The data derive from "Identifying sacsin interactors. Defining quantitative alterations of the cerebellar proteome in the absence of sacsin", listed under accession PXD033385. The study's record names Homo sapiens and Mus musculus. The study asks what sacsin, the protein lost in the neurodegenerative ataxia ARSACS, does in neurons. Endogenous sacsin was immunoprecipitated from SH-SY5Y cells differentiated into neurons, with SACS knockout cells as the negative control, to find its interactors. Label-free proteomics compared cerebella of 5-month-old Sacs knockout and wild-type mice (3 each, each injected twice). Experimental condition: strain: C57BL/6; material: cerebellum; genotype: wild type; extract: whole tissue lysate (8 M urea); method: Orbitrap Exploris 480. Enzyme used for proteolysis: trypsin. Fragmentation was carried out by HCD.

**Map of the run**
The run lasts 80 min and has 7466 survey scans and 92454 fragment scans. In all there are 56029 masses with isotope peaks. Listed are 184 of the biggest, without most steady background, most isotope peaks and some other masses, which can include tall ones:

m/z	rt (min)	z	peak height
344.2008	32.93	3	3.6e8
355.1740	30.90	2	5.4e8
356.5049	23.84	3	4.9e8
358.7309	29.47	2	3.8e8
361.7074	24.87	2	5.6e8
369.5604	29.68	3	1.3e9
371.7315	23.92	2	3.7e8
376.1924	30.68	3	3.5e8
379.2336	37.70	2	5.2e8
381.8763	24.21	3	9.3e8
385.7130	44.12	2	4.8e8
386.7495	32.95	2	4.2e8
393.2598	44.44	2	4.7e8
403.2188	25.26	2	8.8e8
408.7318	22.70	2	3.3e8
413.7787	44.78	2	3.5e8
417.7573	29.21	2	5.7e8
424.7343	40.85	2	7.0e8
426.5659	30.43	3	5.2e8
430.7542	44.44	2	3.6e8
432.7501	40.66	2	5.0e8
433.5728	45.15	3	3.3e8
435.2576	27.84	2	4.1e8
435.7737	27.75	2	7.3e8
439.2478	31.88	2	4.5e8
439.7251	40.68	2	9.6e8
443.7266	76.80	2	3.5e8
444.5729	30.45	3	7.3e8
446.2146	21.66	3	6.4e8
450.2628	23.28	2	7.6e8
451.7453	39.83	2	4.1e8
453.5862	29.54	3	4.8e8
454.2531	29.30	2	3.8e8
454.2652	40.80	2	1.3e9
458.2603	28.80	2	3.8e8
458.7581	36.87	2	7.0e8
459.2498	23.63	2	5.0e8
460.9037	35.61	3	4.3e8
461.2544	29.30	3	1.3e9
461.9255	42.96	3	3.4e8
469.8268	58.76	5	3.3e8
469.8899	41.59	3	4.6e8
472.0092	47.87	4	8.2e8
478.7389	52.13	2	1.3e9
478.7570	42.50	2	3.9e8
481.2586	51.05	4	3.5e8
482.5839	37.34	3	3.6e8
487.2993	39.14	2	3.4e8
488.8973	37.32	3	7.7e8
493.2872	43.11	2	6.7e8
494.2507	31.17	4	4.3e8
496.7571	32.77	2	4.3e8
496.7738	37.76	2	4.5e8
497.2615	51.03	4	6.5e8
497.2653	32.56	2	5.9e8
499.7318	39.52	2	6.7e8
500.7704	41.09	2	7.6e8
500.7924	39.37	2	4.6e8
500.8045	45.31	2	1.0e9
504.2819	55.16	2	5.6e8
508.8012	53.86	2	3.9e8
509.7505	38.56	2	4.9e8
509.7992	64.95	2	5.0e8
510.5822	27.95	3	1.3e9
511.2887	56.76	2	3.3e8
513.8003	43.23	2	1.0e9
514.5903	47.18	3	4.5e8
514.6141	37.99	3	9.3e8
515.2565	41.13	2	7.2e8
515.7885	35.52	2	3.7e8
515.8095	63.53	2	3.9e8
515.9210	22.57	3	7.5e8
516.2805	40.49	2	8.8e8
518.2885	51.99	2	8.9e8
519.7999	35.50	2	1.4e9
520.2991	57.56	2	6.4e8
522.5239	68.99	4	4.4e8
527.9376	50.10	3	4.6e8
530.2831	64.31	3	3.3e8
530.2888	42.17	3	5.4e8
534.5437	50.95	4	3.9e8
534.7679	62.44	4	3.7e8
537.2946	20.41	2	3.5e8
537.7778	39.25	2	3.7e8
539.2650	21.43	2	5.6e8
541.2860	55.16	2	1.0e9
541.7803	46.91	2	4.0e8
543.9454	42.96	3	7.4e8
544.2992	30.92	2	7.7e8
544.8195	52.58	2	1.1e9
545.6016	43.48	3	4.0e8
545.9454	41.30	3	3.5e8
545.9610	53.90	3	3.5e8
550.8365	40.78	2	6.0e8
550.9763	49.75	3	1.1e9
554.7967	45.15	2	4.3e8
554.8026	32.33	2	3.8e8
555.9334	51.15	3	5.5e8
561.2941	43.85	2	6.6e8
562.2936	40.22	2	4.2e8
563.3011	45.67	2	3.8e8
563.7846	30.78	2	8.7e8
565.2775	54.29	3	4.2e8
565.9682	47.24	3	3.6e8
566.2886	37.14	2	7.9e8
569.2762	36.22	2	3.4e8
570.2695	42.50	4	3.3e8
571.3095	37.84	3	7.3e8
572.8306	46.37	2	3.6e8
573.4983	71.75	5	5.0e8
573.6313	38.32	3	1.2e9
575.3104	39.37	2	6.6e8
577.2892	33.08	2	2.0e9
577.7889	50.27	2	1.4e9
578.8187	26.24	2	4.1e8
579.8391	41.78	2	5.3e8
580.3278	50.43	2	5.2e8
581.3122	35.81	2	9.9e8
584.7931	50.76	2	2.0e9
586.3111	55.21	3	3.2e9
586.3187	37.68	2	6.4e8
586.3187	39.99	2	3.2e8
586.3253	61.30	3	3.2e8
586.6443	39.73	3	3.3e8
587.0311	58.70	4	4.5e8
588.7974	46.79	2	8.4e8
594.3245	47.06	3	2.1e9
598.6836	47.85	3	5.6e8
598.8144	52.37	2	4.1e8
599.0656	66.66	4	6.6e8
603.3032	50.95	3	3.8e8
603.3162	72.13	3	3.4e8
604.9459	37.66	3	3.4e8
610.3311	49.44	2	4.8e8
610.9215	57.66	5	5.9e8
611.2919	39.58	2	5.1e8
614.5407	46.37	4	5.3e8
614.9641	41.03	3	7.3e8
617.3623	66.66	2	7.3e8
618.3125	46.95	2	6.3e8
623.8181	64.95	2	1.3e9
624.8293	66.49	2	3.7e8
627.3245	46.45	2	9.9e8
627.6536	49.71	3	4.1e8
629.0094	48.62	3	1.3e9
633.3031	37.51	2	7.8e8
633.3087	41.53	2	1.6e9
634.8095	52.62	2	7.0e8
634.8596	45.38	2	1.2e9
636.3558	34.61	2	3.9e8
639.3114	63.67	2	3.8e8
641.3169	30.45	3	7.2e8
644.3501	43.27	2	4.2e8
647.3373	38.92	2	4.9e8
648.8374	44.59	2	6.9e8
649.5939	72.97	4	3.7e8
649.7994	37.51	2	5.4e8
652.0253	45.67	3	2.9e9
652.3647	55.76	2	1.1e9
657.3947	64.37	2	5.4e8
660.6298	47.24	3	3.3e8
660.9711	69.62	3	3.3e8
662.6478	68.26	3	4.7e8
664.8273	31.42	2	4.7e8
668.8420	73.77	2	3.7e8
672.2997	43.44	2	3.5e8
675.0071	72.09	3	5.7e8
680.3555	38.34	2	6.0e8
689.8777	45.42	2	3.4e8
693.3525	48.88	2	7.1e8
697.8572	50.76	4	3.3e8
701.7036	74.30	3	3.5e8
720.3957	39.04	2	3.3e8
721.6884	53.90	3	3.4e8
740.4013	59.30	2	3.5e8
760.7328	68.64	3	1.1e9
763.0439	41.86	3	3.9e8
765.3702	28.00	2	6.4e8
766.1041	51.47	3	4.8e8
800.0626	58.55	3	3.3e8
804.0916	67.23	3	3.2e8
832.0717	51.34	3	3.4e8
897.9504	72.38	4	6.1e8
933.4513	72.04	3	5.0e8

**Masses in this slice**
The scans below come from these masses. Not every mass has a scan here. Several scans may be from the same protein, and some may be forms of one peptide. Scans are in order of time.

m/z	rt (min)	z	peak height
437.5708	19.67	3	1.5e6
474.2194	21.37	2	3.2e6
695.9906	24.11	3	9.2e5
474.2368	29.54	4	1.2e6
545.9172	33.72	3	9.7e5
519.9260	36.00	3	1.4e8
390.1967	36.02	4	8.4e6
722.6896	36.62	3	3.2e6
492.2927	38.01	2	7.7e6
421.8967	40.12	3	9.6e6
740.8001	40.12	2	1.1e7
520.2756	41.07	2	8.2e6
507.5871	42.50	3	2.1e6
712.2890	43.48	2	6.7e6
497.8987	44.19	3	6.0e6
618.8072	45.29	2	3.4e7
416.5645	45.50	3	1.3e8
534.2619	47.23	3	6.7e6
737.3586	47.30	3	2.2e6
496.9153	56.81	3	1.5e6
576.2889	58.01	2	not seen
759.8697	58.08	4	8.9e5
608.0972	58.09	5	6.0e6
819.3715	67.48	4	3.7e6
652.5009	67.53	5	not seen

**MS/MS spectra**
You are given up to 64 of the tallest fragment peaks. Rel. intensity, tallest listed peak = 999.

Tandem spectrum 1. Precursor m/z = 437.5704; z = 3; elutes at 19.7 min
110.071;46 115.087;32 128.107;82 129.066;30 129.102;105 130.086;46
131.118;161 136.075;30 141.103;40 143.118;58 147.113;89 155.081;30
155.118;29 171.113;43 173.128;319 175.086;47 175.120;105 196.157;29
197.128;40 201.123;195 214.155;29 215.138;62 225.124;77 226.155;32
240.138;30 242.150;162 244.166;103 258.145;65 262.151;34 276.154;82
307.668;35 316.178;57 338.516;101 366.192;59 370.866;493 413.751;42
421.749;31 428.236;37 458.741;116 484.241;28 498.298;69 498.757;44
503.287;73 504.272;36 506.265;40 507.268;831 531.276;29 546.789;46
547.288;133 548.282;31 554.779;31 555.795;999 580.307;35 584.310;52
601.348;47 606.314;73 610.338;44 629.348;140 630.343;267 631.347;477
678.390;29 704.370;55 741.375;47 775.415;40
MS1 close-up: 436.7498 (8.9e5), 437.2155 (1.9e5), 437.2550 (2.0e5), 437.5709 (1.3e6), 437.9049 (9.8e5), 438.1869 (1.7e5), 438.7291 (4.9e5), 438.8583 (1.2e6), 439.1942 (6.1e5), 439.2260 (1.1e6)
Proposed peptides: {"VTPPASRAPQMR": "99%"}
What each peak is: 173.128 a2 | 175.120 y1 | 201.123 b2 | 338.516 y9 3+ | 370.866 y10 3+ | 458.741 y8 2+ | 498.757 y9-NH3 2+ | 503.287 b10 2+ | 507.268 y9 2+ | 531.276 y4 | 546.789 y10-H2O 2+ | 547.288 y10-NH3 2+ | 555.795 y10 2+ | 606.314 y11 2+ | 741.375 y6-NH3

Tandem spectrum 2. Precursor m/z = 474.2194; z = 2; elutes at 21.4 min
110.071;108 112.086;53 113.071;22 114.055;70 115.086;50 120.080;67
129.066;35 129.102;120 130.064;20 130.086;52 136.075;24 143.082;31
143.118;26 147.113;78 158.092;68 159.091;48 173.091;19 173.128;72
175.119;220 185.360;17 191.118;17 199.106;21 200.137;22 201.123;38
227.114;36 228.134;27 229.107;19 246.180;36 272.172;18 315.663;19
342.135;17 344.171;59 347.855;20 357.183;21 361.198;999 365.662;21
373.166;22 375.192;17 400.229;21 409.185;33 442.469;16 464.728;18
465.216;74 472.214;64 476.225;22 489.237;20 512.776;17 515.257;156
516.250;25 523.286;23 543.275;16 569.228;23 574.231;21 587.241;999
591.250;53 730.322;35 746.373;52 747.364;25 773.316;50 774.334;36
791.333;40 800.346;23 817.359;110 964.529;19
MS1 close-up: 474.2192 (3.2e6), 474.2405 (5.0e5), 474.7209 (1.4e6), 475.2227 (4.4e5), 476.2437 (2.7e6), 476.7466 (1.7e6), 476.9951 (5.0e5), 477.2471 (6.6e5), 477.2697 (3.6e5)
Proposed peptides: {"QVEDDWR": "90%"}
What each peak is: 112.086 R-NH3 immonium | 158.092 y1-NH3 | 159.091 W immonium | 175.119 y1 | 200.137 a2 | 228.134 b2 | 344.171 y2-NH3 | 357.183 b3 | 361.198 y2 | 465.216 precursor-H2O 2+ | 476.225 y3 | 569.228 b5-H2O | 574.231 y4-NH3 | 591.250 y4 | 773.316 b6

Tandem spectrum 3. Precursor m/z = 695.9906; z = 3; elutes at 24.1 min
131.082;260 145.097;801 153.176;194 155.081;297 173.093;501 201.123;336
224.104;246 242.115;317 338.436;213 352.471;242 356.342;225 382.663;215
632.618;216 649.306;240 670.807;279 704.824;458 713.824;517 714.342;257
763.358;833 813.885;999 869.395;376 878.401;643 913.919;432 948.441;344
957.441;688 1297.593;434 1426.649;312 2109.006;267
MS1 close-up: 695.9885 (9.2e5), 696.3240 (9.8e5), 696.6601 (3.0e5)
Proposed peptides: {"ATSAETVESENHEALSGPEK": "90%"}
What each peak is: 145.097 a2 | 155.081 b2-H2O | 173.093 b2 | 201.123 internal TV | 242.115 b3-H2O | 649.306 y12 2+ | 704.824 y13-H2O 2+ | 713.824 y13 2+ | 763.358 y14 2+ | 813.885 y15 2+ | 869.395 y16-H2O 2+ | 878.401 y16 2+ | 913.919 y17 2+ | 948.441 y18-H2O 2+ | 957.441 y18 2+ | 1297.593 y12 | 1426.649 y13

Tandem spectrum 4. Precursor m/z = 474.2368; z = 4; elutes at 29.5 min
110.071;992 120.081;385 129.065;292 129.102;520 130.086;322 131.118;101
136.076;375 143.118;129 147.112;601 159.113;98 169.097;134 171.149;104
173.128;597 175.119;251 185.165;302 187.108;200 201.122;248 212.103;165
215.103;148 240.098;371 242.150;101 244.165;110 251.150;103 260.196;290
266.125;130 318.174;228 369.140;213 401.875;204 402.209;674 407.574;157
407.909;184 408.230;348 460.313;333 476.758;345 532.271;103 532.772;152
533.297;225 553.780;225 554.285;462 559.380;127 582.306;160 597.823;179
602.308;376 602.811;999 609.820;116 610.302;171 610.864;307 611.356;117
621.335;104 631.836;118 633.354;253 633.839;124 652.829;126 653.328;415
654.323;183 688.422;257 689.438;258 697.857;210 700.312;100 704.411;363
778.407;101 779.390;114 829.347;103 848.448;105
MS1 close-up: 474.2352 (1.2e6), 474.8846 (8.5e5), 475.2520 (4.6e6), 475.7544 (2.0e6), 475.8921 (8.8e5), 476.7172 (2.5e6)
Proposed peptides: unidentified

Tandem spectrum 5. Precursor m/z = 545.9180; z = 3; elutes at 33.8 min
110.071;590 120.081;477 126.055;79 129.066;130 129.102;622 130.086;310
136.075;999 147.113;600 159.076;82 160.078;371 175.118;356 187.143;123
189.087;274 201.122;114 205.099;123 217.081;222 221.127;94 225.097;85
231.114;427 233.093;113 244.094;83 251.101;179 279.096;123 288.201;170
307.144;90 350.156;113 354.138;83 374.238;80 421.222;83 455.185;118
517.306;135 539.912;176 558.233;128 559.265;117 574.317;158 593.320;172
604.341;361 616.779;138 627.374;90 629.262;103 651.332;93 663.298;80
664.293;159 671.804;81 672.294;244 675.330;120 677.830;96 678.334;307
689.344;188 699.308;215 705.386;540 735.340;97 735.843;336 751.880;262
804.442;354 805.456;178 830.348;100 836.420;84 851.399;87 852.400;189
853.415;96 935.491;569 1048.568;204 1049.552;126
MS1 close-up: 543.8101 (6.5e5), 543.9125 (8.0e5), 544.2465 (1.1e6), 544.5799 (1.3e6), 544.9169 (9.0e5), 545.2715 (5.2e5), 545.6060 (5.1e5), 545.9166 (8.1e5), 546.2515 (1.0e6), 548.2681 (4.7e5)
Proposed peptides: {"QFQDAGH[Oxidation]FDAENIK": "70%"}
What each peak is: 110.071 H immonium | 120.081 F immonium | 129.102 y1-H2O | 130.086 y1-NH3 | 147.113 y1 | 244.094 internal DAG | 374.238 y3 | 539.912 precursor-H2O 3+ | 558.233 b10-H2O 2+ | 559.265 y10 2+ | 574.317 y5 | 616.779 y11 2+ | 629.262 b6-H2O | 671.804 y12-H2O 2+ | 672.294 y12-NH3 2+ | 689.344 y6 | 836.420 y7

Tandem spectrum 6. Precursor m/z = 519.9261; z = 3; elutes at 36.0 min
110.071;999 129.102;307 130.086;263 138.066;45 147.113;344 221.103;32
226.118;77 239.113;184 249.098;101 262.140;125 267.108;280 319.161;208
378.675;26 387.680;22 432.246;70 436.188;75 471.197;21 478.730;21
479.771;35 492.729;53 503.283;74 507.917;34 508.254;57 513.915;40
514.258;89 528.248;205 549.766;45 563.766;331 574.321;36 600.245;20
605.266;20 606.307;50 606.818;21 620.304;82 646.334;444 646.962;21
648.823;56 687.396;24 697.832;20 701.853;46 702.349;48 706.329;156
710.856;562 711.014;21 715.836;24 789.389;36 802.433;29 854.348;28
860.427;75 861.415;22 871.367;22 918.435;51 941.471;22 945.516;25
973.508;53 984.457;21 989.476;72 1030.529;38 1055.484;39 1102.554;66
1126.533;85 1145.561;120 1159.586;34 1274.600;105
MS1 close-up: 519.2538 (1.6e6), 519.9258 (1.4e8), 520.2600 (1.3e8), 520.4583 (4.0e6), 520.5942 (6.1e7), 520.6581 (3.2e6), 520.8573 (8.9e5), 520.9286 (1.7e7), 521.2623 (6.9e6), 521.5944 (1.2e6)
Proposed peptides: {"HEGFERDLAALGDK": "99%"}
What each peak is: 110.071 H immonium | 129.102 y1-H2O | 130.086 y1-NH3 | 147.113 y1 | 239.113 a2 | 249.098 b2-H2O | 262.140 y2 | 267.108 b2 | 319.161 y3 | 378.675 b6 2+ | 432.246 y4 | 436.188 b7 2+ | 471.197 b4 | 479.771 y9 2+ | 492.729 b8 2+ | 503.283 y5 | 513.915 precursor-H2O 3+ | 514.258 precursor-NH3 3+ | 528.248 b9 2+ | 563.766 b10 2+ | 574.321 y6 | 600.245 b5 | 620.304 b11 2+ | 646.334 y12 2+ | 648.823 b12 2+ | 687.396 y7 | 701.853 y13-H2O 2+ | 702.349 y13-NH3 2+ | 706.329 b13 2+ | 710.856 y13 2+ | 802.433 y8 | 854.348 b7-NH3 | 871.367 b7 | 984.457 b8 | 1055.484 b9 | 1126.533 b10

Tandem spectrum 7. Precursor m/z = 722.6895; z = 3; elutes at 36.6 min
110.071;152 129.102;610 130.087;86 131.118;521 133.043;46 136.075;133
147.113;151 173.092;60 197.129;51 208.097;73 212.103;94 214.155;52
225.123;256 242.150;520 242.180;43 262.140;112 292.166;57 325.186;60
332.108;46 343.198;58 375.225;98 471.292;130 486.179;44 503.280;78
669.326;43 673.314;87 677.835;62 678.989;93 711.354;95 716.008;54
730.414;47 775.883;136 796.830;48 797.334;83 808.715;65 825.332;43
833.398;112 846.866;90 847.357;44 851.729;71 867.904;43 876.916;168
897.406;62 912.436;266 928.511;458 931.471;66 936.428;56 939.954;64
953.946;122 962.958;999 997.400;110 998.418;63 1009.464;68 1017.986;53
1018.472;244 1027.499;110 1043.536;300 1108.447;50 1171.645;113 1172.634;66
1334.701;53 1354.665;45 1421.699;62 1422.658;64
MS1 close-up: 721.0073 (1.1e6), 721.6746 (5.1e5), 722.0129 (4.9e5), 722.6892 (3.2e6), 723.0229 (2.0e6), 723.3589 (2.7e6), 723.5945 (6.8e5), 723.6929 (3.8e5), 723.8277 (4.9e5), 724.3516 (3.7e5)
Proposed peptides: {"LQTASDESYKDPTNIQLS[Formyl]K": "90%"}
What each peak is: 129.102 y1-H2O | 130.087 y1-NH3 | 136.075 Y immonium | 147.113 y1 | 173.092 internal TA | 214.155 a2 | 225.123 b2-NH3 | 242.150 b2 | 262.140 y2 | 292.166 internal YK | 325.186 b3-H2O | 332.108 internal SDE | 343.198 b3 | 375.225 y3 | 503.280 y4 | 711.354 y12 2+ | 730.414 y6 | 775.883 y13 2+ | 833.398 y14 2+ | 867.904 y15-H2O 2+ | 876.916 y15 2+ | 912.436 y16 2+ | 928.511 y8 | 953.946 y17-H2O 2+ | 962.958 y17 2+ | 1017.986 y18-H2O 2+ | 1018.472 y18-NH3 2+ | 1043.536 y9 | 1171.645 y10 | 1334.701 y11

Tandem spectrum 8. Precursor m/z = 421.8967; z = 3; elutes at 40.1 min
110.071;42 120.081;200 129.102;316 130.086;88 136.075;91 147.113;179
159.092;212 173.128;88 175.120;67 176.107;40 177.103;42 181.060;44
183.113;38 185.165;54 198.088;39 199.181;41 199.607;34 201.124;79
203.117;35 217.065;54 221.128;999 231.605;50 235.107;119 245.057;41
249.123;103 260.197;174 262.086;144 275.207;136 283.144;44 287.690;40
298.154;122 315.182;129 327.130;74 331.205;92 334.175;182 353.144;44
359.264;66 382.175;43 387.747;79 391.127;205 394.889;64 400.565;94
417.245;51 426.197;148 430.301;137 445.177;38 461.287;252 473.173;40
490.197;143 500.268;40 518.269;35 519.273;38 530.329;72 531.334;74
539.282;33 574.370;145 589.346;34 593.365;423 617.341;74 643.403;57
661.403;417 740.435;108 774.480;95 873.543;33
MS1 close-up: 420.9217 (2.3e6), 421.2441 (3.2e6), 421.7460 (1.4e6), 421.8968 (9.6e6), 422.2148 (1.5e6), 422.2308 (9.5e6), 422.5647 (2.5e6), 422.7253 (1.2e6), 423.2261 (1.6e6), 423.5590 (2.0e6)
Proposed peptides: {"M[Oxidation]NEVISLWKK": "99%"}
What each peak is: 129.102 y1-H2O | 130.086 y1-NH3 | 147.113 y1 | 159.092 W immonium | 198.088 b2-CH4SO | 245.057 b2-NH3 | 262.086 b2 | 275.207 y2 | 287.690 y4 2+ | 327.130 b3-CH4SO | 331.205 y5 2+ | 387.747 y6 2+ | 391.127 b3 | 400.565 precursor-CH4SO 3+ | 426.197 b4-CH4SO | 461.287 y3 | 473.173 b4-NH3 | 490.197 b4 | 539.282 b5-CH4SO | 574.370 y4 | 661.403 y5 | 774.480 y6
Probably mixed in: TFYAVLK/2 at m/z 421.24, with 249.123 b2 | 260.197 y2 | 359.264 y3 | 430.301 y4 | 593.365 y5 | 740.435 y6

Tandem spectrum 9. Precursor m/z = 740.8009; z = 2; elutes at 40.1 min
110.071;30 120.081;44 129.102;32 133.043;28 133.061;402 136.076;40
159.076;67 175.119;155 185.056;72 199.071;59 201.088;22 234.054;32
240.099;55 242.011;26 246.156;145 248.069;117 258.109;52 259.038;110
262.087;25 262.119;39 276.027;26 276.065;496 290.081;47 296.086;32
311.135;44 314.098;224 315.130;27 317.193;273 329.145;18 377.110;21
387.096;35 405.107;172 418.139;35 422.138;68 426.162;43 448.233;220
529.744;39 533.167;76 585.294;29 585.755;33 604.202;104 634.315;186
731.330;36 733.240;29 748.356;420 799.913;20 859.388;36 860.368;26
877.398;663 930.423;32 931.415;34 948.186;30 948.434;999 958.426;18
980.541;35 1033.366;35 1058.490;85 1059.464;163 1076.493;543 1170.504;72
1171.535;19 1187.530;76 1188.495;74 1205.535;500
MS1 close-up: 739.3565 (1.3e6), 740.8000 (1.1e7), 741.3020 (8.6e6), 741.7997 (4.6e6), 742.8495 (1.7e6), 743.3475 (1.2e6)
Proposed peptides: {"DC[Carbamidomethyl]EQAENWMAAR": "99%"}
What each peak is: 133.043 C(cam) immonium | 175.119 y1 | 201.088 internal AE | 240.099 internal EQ-H2O | 246.156 y2 | 248.069 a2 | 258.109 internal EQ | 262.087 internal C[Carbamidomethyl]E-CO | 276.065 b2 | 290.081 internal C[Carbamidomethyl]E | 311.135 internal EQA-H2O | 315.130 internal AEN | 317.193 y3 | 329.145 internal EQA | 377.110 a3 | 387.096 b3-H2O | 405.107 b3 | 418.139 internal C[Carbamidomethyl]EQ | 448.233 y4 | 529.744 y9-H2O 2+ | 533.167 b4 | 604.202 b5 | 634.315 y5 | 731.330 y6-NH3 | 733.240 b6 | 748.356 y6 | 859.388 y7-H2O | 860.368 y7-NH3 | 877.398 y7 | 930.423 y8-H2O | 931.415 y8-NH3 | 948.434 y8 | 1033.366 b8 | 1058.490 y9-H2O | 1059.464 y9-NH3 | 1076.493 y9 | 1187.530 y10-H2O | 1205.535 y10

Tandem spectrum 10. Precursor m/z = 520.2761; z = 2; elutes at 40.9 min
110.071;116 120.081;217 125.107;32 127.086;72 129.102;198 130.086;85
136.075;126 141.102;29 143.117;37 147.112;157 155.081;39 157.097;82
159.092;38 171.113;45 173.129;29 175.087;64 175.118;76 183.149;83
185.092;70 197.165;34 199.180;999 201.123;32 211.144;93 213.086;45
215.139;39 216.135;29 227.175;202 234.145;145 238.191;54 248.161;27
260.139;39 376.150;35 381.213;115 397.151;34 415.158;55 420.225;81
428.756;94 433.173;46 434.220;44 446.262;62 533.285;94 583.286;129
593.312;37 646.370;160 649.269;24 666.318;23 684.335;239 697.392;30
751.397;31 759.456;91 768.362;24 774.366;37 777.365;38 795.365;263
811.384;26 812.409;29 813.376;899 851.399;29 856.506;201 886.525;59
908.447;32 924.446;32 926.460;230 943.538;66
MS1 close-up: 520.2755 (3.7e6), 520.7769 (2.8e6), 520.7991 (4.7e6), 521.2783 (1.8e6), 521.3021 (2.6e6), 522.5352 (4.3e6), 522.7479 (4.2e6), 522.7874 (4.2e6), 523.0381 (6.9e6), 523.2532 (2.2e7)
Proposed peptides: {"IIEW[Oxidation]FTSK": "70%"}
What each peak is: 120.081 F immonium | 129.102 y1-H2O | 130.086 y1-NH3 | 147.112 y1 | 159.092 W immonium | 199.180 a2 | 216.135 y2-H2O | 227.175 b2 | 234.145 y2 | 666.318 y5-H2O | 684.335 y5 | 795.365 y6-H2O | 813.376 y6 | 908.447 y7-H2O | 926.460 y7

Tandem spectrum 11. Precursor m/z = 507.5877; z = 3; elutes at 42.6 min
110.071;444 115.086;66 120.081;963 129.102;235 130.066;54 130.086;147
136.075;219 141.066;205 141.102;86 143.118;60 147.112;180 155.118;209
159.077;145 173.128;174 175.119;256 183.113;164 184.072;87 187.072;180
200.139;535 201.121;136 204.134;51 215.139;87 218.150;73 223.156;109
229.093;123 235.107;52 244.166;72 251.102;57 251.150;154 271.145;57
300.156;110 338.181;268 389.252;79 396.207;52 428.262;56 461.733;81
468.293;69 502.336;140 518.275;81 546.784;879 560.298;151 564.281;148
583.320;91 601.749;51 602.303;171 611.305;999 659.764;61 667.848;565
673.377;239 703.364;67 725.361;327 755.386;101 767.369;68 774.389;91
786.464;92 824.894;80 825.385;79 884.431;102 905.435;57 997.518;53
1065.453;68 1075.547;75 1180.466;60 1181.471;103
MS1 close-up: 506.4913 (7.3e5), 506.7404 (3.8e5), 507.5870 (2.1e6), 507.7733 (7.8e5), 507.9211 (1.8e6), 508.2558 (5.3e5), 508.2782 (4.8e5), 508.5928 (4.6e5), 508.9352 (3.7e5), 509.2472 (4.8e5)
Proposed peptides: {"ADIEGLMARPEYR": "99%"}
What each peak is: 136.075 Y immonium | 159.077 a2 | 175.119 y1 | 187.072 b2 | 300.156 b3 | 338.181 y2 | 396.207 y6 2+ | 461.733 y7 2+ | 518.275 y8 2+ | 546.784 y9 2+ | 564.281 y4 | 602.303 y10-H2O 2+ | 611.305 y10 2+ | 667.848 y11 2+ | 725.361 y12 2+ | 774.389 y6-NH3 | 905.435 y7-NH3 | 1075.547 y9-NH3
Probably mixed in: NNIIQAWR/2 at m/z 507.78, with 229.093 b2 | 560.298 y4 | 583.320 b5 | 673.377 y5 | 786.464 y6

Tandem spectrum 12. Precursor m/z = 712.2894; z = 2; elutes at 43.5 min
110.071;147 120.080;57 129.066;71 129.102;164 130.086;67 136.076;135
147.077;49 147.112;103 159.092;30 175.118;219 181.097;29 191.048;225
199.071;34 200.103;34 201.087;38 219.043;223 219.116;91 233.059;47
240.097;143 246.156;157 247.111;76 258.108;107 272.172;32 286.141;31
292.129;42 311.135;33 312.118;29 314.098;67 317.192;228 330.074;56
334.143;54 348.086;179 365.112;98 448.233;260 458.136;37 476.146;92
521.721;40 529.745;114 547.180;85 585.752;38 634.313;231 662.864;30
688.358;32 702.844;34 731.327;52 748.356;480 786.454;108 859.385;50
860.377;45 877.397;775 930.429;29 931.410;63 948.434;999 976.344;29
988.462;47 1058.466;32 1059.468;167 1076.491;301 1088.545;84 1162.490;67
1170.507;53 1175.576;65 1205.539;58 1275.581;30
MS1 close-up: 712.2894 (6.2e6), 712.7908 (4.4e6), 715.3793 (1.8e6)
Compared with scan 9, the neutral mass is about 57.02 Da lighter. The peaks in common include that scan's y3, y4, y5, y6, y7, y8, y9 and y10. Moved by the same mass: scan 9's b2 to 219.043, b3 to 348.086, b4 to 476.146, b5 to 547.180, b8 to 976.344.
Proposed peptides: {"DCEQAENWMAAR": "99%"}
What each peak is: 159.092 W immonium | 175.118 y1 | 191.048 a2 | 200.103 internal QA | 201.087 internal AE | 219.043 b2 | 233.059 internal CE | 240.097 internal EQ-H2O | 246.156 y2 | 258.108 internal EQ | 317.192 y3 | 330.074 b3-H2O | 348.086 b3 | 448.233 y4 | 458.136 b4-H2O | 476.146 b4 | 529.745 y9-H2O 2+ | 547.180 b5 | 634.313 y5 | 731.327 y6-NH3 | 748.356 y6 | 859.385 y7-H2O | 860.377 y7-NH3 | 877.397 y7 | 930.429 y8-H2O | 931.410 y8-NH3 | 948.434 y8 | 976.344 b8 | 1059.468 y9-NH3 | 1076.491 y9 | 1205.539 y10

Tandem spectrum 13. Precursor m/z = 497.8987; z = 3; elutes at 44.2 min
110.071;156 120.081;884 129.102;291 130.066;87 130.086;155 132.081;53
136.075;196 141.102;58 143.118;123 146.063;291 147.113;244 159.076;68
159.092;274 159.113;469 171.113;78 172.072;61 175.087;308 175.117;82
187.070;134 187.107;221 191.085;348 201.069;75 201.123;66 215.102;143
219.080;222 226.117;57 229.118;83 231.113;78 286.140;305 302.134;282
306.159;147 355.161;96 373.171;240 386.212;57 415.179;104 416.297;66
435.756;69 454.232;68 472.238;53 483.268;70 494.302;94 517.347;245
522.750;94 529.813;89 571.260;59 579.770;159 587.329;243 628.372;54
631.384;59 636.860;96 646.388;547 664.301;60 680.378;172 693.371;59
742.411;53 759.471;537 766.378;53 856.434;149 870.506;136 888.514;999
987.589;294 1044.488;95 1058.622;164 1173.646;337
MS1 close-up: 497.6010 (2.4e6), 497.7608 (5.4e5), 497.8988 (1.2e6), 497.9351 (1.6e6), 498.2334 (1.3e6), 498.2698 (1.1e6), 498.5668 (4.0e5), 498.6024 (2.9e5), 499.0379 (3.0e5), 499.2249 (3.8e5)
Proposed peptides: {"FWNGMYNRFEK": "99%"}
What each peak is: 120.081 F immonium | 129.102 y1-H2O | 130.066 y2-NH3 2+ | 130.086 y1-NH3 | 136.075 Y immonium | 147.113 y1 | 159.092 W immonium | 306.159 a2 | 522.750 y8 2+ | 571.260 y9-NH3 2+ | 579.770 y9 2+ | 693.371 y5 | 856.434 y6 | 1044.488 y8
Probably mixed in: MSVDAVEIETLRK/3 at m/z 497.60, with 219.080 b2 | 416.297 y3 | 517.347 y4 | 646.388 y5 | 759.471 y6 | 888.514 y7 | 987.589 y8 | 1058.622 y9 | 1173.646 y10

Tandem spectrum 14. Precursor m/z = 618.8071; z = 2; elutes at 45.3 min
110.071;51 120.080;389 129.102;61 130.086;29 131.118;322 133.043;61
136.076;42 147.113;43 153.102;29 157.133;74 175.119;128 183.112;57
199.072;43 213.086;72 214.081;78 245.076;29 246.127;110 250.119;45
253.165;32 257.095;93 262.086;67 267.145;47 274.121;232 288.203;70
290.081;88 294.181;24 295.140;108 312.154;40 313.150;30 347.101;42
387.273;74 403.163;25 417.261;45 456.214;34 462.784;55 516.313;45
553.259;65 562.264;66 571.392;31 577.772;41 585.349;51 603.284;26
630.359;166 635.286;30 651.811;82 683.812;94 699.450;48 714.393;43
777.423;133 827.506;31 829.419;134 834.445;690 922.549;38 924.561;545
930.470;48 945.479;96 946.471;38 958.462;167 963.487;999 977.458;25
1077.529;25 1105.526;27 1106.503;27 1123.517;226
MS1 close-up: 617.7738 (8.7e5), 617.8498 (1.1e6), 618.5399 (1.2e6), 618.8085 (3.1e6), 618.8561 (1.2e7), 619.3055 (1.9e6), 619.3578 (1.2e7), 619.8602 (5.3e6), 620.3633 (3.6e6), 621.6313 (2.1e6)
Proposed peptides: {"LC[Carbamidomethyl]EGFNEVLR": "99%"}
What each peak is: 120.080 F immonium | 133.043 C(cam) immonium | 175.119 y1 | 246.127 a2 | 262.086 internal C[Carbamidomethyl]E-CO | 274.121 b2 | 288.203 y2 | 290.081 internal C[Carbamidomethyl]E | 347.101 internal C[Carbamidomethyl]EG | 387.273 y3 | 403.163 b3 | 516.313 y4 | 553.259 y9-H2O 2+ | 562.264 y9 2+ | 630.359 y5 | 777.423 y6 | 834.445 y7 | 945.479 y8-H2O | 963.487 y8 | 1123.517 y9
Probably mixed in: LRFPAEDEFPDLSSHNNHM[Oxidation]AK/4 at m/z 618.54, with 147.113 y1 | 417.261 b3 | 585.349 b5 | 714.393 b6 | 829.419 b7 | 958.462 b8 | 1105.526 b9

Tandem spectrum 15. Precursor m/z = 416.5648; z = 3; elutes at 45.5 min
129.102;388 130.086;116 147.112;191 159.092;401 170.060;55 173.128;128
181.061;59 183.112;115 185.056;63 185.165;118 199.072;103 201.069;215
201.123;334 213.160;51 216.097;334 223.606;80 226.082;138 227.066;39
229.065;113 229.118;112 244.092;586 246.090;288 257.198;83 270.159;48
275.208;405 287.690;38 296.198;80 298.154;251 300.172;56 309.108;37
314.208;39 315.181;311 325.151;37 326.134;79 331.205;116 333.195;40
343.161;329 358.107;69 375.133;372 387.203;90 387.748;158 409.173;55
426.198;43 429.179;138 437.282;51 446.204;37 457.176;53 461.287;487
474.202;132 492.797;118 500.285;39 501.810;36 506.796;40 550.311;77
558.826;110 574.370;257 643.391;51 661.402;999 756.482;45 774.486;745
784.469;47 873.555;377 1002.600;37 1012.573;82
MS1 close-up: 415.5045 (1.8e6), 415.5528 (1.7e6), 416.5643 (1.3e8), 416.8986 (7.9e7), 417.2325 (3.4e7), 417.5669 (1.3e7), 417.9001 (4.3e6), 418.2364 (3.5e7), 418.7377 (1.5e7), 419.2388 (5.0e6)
Relative to scan 8, the neutral mass is about 16.00 Da lighter. Recurring here: scan 8's y2, y3, y4, y4 2+, y5, y5 2+, y6 and y6 2+. Moved by the same mass: scan 8's b2 to 246.090, b3 to 375.133, b4 to 474.202.
Proposed peptides: {"MNEVISLWKK": "99%"}
What each peak is: 129.102 y1-H2O | 130.086 y1-NH3 | 147.112 y1 | 159.092 W immonium | 173.128 internal IS-CO | 183.112 internal IS-H2O | 185.165 internal VI-CO | 201.123 internal IS | 213.160 internal VI | 216.097 internal NE-CO | 226.082 internal NE-H2O | 229.065 b2-NH3 | 229.118 internal EV | 244.092 internal NE | 246.090 b2 | 257.198 y2-H2O | 275.208 y2 | 287.690 y4 2+ | 296.198 internal ISL-H2O | 300.172 internal LW | 314.208 internal ISL | 315.181 internal WK | 325.151 internal NEV-H2O | 331.205 y5 2+ | 343.161 internal NEV | 358.107 b3-NH3 | 375.133 b3 | 387.203 internal SLW | 387.748 y6 2+ | 437.282 y7 2+ | 446.204 a4 | 457.176 b4-NH3 | 461.287 y3 | 474.202 b4 | 492.797 y8-H2O 2+ | 500.285 internal ISLW | 550.311 y9-NH3 2+ | 558.826 y9 2+ | 574.370 y4 | 643.391 y5-H2O | 661.402 y5 | 756.482 y6-H2O | 774.486 y6 | 873.555 y7 | 1002.600 y8

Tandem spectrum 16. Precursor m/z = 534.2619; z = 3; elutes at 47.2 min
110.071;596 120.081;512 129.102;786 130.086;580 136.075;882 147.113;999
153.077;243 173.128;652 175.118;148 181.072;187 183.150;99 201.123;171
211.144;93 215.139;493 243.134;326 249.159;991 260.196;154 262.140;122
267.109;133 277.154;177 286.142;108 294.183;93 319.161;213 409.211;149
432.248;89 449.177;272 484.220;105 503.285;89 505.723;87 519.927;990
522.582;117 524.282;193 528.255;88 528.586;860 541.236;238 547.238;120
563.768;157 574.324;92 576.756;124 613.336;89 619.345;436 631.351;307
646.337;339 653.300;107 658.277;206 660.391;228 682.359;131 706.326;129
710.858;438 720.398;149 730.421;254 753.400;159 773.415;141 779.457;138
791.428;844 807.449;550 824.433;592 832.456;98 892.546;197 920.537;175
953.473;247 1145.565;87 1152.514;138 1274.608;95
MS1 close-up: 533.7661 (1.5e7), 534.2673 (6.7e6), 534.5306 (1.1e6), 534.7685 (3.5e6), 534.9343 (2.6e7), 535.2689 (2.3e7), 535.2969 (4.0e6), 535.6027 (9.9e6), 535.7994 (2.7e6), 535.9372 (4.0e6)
Compared with scan 6, this peptide measures about 43.01 Da heavier. Recurring here: scan 6's y1, y2, y3, y4, y5, y6, y12 2+ and y13 2+.
Proposed peptides: {"[Carbamyl]-HEGFERDLAALGDK": "90%"}
What each peak is: 110.071 H immonium | 120.081 F immonium | 129.102 y1-H2O | 130.086 y1-NH3 | 147.113 y1 | 153.077 a1 | 181.072 b1 | 262.140 y2 | 286.142 internal LGD | 319.161 y3 | 432.248 y4 | 449.177 b7-NH3 2+ | 503.285 y5 | 505.723 b8-NH3 2+ | 528.255 precursor-H2O 3+ | 528.586 precursor-NH3 3+ | 541.236 b9-NH3 2+ | 574.324 y6 | 576.756 b10-NH3 2+ | 646.337 y12 2+ | 710.858 y13 2+ | 1152.514 b10-NH3

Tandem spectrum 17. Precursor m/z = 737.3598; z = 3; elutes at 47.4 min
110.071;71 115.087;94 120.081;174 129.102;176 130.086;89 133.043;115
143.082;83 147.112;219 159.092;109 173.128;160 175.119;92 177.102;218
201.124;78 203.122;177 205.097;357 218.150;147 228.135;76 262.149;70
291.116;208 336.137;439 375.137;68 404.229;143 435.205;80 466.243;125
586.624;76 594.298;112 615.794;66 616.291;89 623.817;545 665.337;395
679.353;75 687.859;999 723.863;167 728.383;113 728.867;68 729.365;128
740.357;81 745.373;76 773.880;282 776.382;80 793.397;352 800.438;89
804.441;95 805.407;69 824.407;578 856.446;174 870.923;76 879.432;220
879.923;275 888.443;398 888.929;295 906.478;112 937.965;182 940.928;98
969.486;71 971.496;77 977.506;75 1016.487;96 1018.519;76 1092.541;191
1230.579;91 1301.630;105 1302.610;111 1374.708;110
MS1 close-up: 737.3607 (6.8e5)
Proposed peptides: {"GFMVQTGDPTGTGRGGSSIWAK": "99%"}
What each peak is: 120.081 F immonium | 129.102 y1-H2O | 130.086 y1-NH3 | 147.112 y1 | 159.092 W immonium | 177.102 a2 | 201.124 y2-NH3 | 205.097 b2 | 218.150 y2 | 228.135 internal VQ | 336.137 b3 | 404.229 y3 | 435.205 b4 | 679.353 y14-NH3 2+ | 687.859 y14 2+ | 745.373 y15 2+ | 773.880 y16 2+ | 824.407 y17 2+ | 879.432 y18-H2O 2+ | 879.923 y18-NH3 2+ | 888.443 y18 2+ | 937.965 y19 2+ | 1374.708 y14

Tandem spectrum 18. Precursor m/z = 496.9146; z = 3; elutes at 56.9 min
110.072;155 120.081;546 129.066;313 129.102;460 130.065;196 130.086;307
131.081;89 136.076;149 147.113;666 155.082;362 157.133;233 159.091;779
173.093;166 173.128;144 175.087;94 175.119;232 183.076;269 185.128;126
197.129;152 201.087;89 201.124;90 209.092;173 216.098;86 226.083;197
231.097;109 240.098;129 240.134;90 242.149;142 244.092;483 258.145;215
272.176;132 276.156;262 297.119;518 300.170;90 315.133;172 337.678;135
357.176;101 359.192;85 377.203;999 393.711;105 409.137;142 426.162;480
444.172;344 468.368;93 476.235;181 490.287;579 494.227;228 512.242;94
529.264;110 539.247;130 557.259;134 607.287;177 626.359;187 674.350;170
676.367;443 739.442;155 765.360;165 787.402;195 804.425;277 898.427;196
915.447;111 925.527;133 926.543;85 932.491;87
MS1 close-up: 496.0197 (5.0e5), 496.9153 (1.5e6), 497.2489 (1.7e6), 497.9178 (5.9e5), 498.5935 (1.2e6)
Proposed peptides: {"EANELQQWITEK": "99%"}
What each peak is: 129.102 y1-H2O | 130.086 y1-NH3 | 147.113 y1 | 159.091 W immonium | 173.093 a2 | 183.076 b2-H2O | 201.087 b2 | 216.098 internal NE-CO | 226.083 internal NE-H2O | 231.097 internal TE | 242.149 internal LQ | 244.092 internal NE | 258.145 y2-H2O | 272.176 internal WI-CO | 276.156 y2 | 297.119 b3-H2O | 300.170 internal WI | 315.133 b3 | 357.176 internal NEL | 359.192 y3-H2O | 377.203 y3 | 393.711 y6-H2O 2+ | 426.162 b4-H2O | 444.172 b4 | 490.287 y4 | 529.264 a5 | 539.247 b5-H2O | 557.259 b5 | 676.367 y5 | 787.402 y6-NH3 | 804.425 y6 | 915.447 y7-NH3 | 932.491 y7

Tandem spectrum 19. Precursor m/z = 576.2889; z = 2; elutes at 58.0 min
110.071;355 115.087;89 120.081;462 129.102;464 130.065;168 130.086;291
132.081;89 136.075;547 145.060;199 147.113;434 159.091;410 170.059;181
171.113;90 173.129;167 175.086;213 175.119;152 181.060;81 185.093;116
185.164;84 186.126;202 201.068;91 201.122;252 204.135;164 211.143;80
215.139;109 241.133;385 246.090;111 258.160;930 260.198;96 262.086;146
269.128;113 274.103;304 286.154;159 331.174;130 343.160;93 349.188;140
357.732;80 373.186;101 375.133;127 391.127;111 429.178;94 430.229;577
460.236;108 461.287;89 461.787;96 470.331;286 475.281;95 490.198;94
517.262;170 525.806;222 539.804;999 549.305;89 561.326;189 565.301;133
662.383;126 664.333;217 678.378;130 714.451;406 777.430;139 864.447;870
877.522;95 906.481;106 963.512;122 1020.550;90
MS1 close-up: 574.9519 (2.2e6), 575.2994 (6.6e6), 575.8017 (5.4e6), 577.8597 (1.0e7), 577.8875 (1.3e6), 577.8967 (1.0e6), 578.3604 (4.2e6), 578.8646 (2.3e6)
Proposed peptides: {"M[Oxidation]NEVISLW[Oxidation]K": "40%"}
What each peak is: 129.102 y1-H2O | 130.086 y1-NH3 | 147.113 y1 | 159.091 W immonium | 262.086 b2 | 331.174 y2-H2O | 349.188 y2 | 391.127 b3 | 490.198 b4 | 549.305 y4 | 662.383 y5

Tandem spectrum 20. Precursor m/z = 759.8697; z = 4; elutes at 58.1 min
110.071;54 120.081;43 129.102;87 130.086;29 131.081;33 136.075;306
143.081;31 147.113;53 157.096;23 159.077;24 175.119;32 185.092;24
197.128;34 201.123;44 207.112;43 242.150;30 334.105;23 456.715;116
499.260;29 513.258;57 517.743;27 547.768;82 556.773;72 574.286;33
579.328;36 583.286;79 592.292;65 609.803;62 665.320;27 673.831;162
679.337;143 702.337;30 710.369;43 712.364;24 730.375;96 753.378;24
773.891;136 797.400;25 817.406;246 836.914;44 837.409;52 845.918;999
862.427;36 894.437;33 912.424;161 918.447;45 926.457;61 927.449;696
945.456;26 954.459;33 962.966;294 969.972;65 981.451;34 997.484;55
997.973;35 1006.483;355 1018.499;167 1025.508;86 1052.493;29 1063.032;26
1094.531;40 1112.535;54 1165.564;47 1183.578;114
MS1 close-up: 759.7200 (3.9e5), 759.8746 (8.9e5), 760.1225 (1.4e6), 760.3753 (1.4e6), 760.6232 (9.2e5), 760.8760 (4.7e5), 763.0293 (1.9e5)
Proposed peptides: {"KHEALMSDLSAYGSSIQALREQAQSC[Carbamidomethyl]R": "99%"}
What each peak is: 110.071 H immonium | 131.081 internal SA-CO | 136.075 Y immonium | 159.077 internal SA | 175.119 y1 | 201.123 internal LS | 242.150 internal IQ | 334.105 internal MSD | 456.715 b8 2+ | 513.258 b9 2+ | 517.743 y8 2+ | 547.768 b10-H2O 2+ | 556.773 b10 2+ | 574.286 y9 2+ | 579.328 b5 | 583.286 b11-H2O 2+ | 592.292 b11 2+ | 609.803 y10 2+ | 702.337 b13 2+ | 710.369 b6 | 730.375 y12 2+ | 773.891 y13 2+ | 797.400 b7 | 817.406 y14 2+ | 912.424 b8 | 918.447 y16-H2O 2+ | 927.449 y16 2+ | 945.456 b18 2+ | 954.459 y17-NH3 2+ | 962.966 y17 2+ | 997.484 y18-H2O 2+ | 997.973 y18-NH3 2+ | 1006.483 y18 2+ | 1025.508 b9 | 1063.032 y19 2+ | 1094.531 b10-H2O | 1112.535 b10 | 1165.564 b11-H2O | 1183.578 b11

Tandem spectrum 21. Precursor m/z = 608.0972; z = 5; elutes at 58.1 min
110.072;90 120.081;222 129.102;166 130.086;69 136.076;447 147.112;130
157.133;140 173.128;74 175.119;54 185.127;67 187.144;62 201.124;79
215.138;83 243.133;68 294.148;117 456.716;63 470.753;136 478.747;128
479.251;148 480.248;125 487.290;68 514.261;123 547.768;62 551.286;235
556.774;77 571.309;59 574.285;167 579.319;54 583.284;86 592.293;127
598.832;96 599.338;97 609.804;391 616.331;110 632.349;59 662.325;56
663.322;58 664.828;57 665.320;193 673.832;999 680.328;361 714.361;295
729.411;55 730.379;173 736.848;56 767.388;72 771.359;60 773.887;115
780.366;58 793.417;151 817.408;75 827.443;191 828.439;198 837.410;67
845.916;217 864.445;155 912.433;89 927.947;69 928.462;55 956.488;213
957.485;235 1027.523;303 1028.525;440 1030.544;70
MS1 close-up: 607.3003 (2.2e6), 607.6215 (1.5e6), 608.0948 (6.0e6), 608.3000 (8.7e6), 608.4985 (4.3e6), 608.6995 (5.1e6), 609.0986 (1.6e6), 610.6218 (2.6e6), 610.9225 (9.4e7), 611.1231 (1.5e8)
The same neutral mass as scan 20, in a different charge state and at about the same time. The peaks in common include scan 20's b10 2+, b11 2+, y1, y9 2+, y10 2+, y12 2+, y13 2+ and y14 2+.
Proposed peptides: {"KHEALMSDLSAYGSSIQALREQAQSC[Carbamidomethyl]R": "90%"}
What each peak is: 110.072 H immonium | 136.076 Y immonium | 175.119 y1 | 456.716 b8 2+ | 547.768 b10-H2O 2+ | 556.774 b10 2+ | 574.285 y9 2+ | 579.319 b5 | 583.284 b11-H2O 2+ | 592.293 b11 2+ | 609.804 y10 2+ | 664.828 b12-H2O 2+ | 665.320 b12-NH3 2+ | 673.832 b12 2+ | 730.379 y12 2+ | 736.848 b14-H2O 2+ | 773.887 y13 2+ | 780.366 b7-NH3 | 817.408 y14 2+ | 837.410 b16-NH3 2+ | 845.916 b16 2+ | 912.433 b8
Probably mixed in: TIRPMDIEAIEASVM[Oxidation]K/3 at m/z 607.31, with 147.112 y1 | 215.138 b2 | 294.148 y2 | 480.248 y4 | 551.286 y5 | 599.338 b5 | 680.328 y6 | 714.361 b6 | 793.417 y7 | 827.443 b7 | 864.445 y8 | 956.488 b8 | 1027.523 b9

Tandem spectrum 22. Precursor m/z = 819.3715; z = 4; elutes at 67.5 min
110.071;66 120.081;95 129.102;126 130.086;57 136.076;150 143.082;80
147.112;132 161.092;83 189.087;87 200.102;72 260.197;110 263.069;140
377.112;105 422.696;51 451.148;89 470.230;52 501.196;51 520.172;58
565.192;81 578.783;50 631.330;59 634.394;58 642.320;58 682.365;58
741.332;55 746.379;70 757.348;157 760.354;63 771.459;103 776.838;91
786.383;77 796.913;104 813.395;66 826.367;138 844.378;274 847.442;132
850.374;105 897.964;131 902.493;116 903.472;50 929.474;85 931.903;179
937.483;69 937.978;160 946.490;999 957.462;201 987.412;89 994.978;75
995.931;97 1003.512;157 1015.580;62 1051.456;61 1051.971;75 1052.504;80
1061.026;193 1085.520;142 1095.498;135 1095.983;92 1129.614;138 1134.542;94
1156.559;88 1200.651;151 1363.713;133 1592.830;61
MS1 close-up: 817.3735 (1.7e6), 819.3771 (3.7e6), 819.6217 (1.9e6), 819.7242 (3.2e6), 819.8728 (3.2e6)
Proposed peptides: {"RQDLEDSLQAQQYFADANEAESWM[Oxidation]REK": "90%"}
What each peak is: 120.081 F immonium | 129.102 y1-H2O | 130.086 y1-NH3 | 136.076 Y immonium | 147.112 y1 | 422.696 b7 2+ | 470.230 b8-H2O 2+ | 578.783 b10 2+ | 642.320 b5 | 757.348 b6 | 776.838 y13 2+ | 826.367 b7-H2O | 844.378 b7 | 850.374 y14 2+ | 929.474 a8 | 931.903 y15 2+ | 957.462 b8 | 987.412 y16-NH3 2+ | 995.931 y16 2+ | 1051.456 y17-NH3 2+ | 1085.520 b9 | 1156.559 b10
Probably mixed in: STM[Oxidation]DNPTTTQYANLMHNFILK/3 at m/z 819.39, with 189.087 b2 | 260.197 y2 | 451.148 b4 | 565.192 b5 | 634.394 y5 | 902.493 y7 | 1015.580 y8 | 1129.614 y9 | 1200.651 y10 | 1363.713 y11 | 1592.830 y13

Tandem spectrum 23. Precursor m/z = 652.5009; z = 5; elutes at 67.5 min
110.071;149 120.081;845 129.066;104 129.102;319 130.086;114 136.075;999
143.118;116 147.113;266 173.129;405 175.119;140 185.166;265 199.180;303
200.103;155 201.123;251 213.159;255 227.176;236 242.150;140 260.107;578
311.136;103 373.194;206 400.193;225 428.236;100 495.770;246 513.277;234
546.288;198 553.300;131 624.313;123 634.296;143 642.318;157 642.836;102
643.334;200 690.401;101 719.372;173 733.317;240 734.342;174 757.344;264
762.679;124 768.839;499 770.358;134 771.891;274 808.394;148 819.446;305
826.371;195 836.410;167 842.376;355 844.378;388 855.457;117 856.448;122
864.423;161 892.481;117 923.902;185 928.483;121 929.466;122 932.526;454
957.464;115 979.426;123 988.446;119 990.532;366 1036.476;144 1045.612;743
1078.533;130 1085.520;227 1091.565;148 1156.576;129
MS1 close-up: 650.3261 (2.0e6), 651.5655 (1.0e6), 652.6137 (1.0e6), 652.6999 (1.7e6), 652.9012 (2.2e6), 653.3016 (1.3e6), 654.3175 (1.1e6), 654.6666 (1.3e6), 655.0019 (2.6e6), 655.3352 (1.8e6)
Relative to scan 22, this peptide measures about 15.99 Da lighter. The peaks in common include scan 22's b5, b6, b7, b8, b9 and y1. Shifted by that mass, divided by the ion's charge: scan 22's y13 2+ to 768.839, y14 2+ to 842.376, y15 2+ to 923.902.
Proposed peptides: {"RQDLEDSLQAQQYFADANEAESWMREK": "99%"}
What each peak is: 120.081 F immonium | 129.102 y1-H2O | 130.086 y1-NH3 | 136.075 Y immonium | 147.113 y1 | 173.129 internal SL-CO | 200.103 internal QA | 201.123 internal SL | 242.150 internal LQ | 311.136 internal YF | 400.193 b3 | 513.277 b4 | 624.313 b5-H2O | 634.296 b11-NH3 2+ | 642.318 b5 | 733.317 y12 2+ | 757.344 b6 | 768.839 y13 2+ | 826.371 b7-H2O | 836.410 y6 | 842.376 y14 2+ | 844.378 b7 | 923.902 y15 2+ | 929.466 a8 | 957.464 b8 | 979.426 y16-NH3 2+ | 1036.476 y8 | 1085.520 b9

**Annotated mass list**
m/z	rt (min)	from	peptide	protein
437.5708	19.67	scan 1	VTPPASRAPQMR	Chchd2
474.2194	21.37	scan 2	QVEDDWR	Dlgap4
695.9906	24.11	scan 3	ATSAETVESENHEALSGPEK	Mindy1
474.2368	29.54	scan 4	no label	-
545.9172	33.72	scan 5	QFQDAGH[Oxidation]FDAENIK (uncertain)	Sptan1, if the peptide is right
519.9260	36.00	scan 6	HEGFERDLAALGDK	Sptan1
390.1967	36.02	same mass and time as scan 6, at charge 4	HEGFERDLAALGDK	Sptan1
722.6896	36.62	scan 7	LQTASDESYKDPTNIQLS[Formyl]K	a variant or close relative of Sptan1
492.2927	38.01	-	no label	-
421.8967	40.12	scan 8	M[Oxidation]NEVISLWKK	Sptan1
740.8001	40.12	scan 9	DC[Carbamidomethyl]EQAENWMAAR	Sptan1
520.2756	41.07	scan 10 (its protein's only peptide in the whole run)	IIEW[Oxidation]FTSK (uncertain)	ENPP5, if the peptide is right (rests on one peptide)
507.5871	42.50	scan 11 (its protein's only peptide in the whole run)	ADIEGLMARPEYR	Fam107a (rests on one peptide)
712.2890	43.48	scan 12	DCEQAENWMAAR	Sptan1
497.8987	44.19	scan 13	FWNGMYNRFEK	Mtmr7
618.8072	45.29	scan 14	LC[Carbamidomethyl]EGFNEVLR	Chchd2
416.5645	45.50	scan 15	MNEVISLWKK	Sptan1
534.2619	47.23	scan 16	[Carbamyl]-HEGFERDLAALGDK	Sptan1
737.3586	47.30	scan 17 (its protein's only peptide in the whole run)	GFMVQTGDPTGTGRGGSSIWAK	Ppil3 (rests on one peptide)
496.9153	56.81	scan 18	EANELQQWITEK	Sptan1
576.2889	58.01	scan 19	M[Oxidation]NEVISLW[Oxidation]K (only a guess)	Sptan1, if the peptide is right
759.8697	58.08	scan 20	KHEALMSDLSAYGSSIQALREQAQSC[Carbamidomethyl]R	Sptan1
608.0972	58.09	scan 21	KHEALMSDLSAYGSSIQALREQAQSC[Carbamidomethyl]R	Sptan1
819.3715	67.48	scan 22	RQDLEDSLQAQQYFADANEAESWM[Oxidation]REK	Sptan1
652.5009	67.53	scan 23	RQDLEDSLQAQQYFADANEAESWMREK	Sptan1

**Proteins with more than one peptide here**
- Scans 1 and 14: 2 peptides of Coiled-coil-helix-coiled-coil-helix domain-containing protein 2 (Chchd2, Q9D1L0). These scans cover residues 12-23 and 135-144 of its 153 residues.
- Scans 6, 7, 8, 9, 12, 15, 16, 18, 20, 21, 22 and 23: 7 peptides of Spectrin alpha chain, non-erythrocytic 1 (Sptan1, P16546) or of its close relatives. Scans 5 and 19 may belong here too.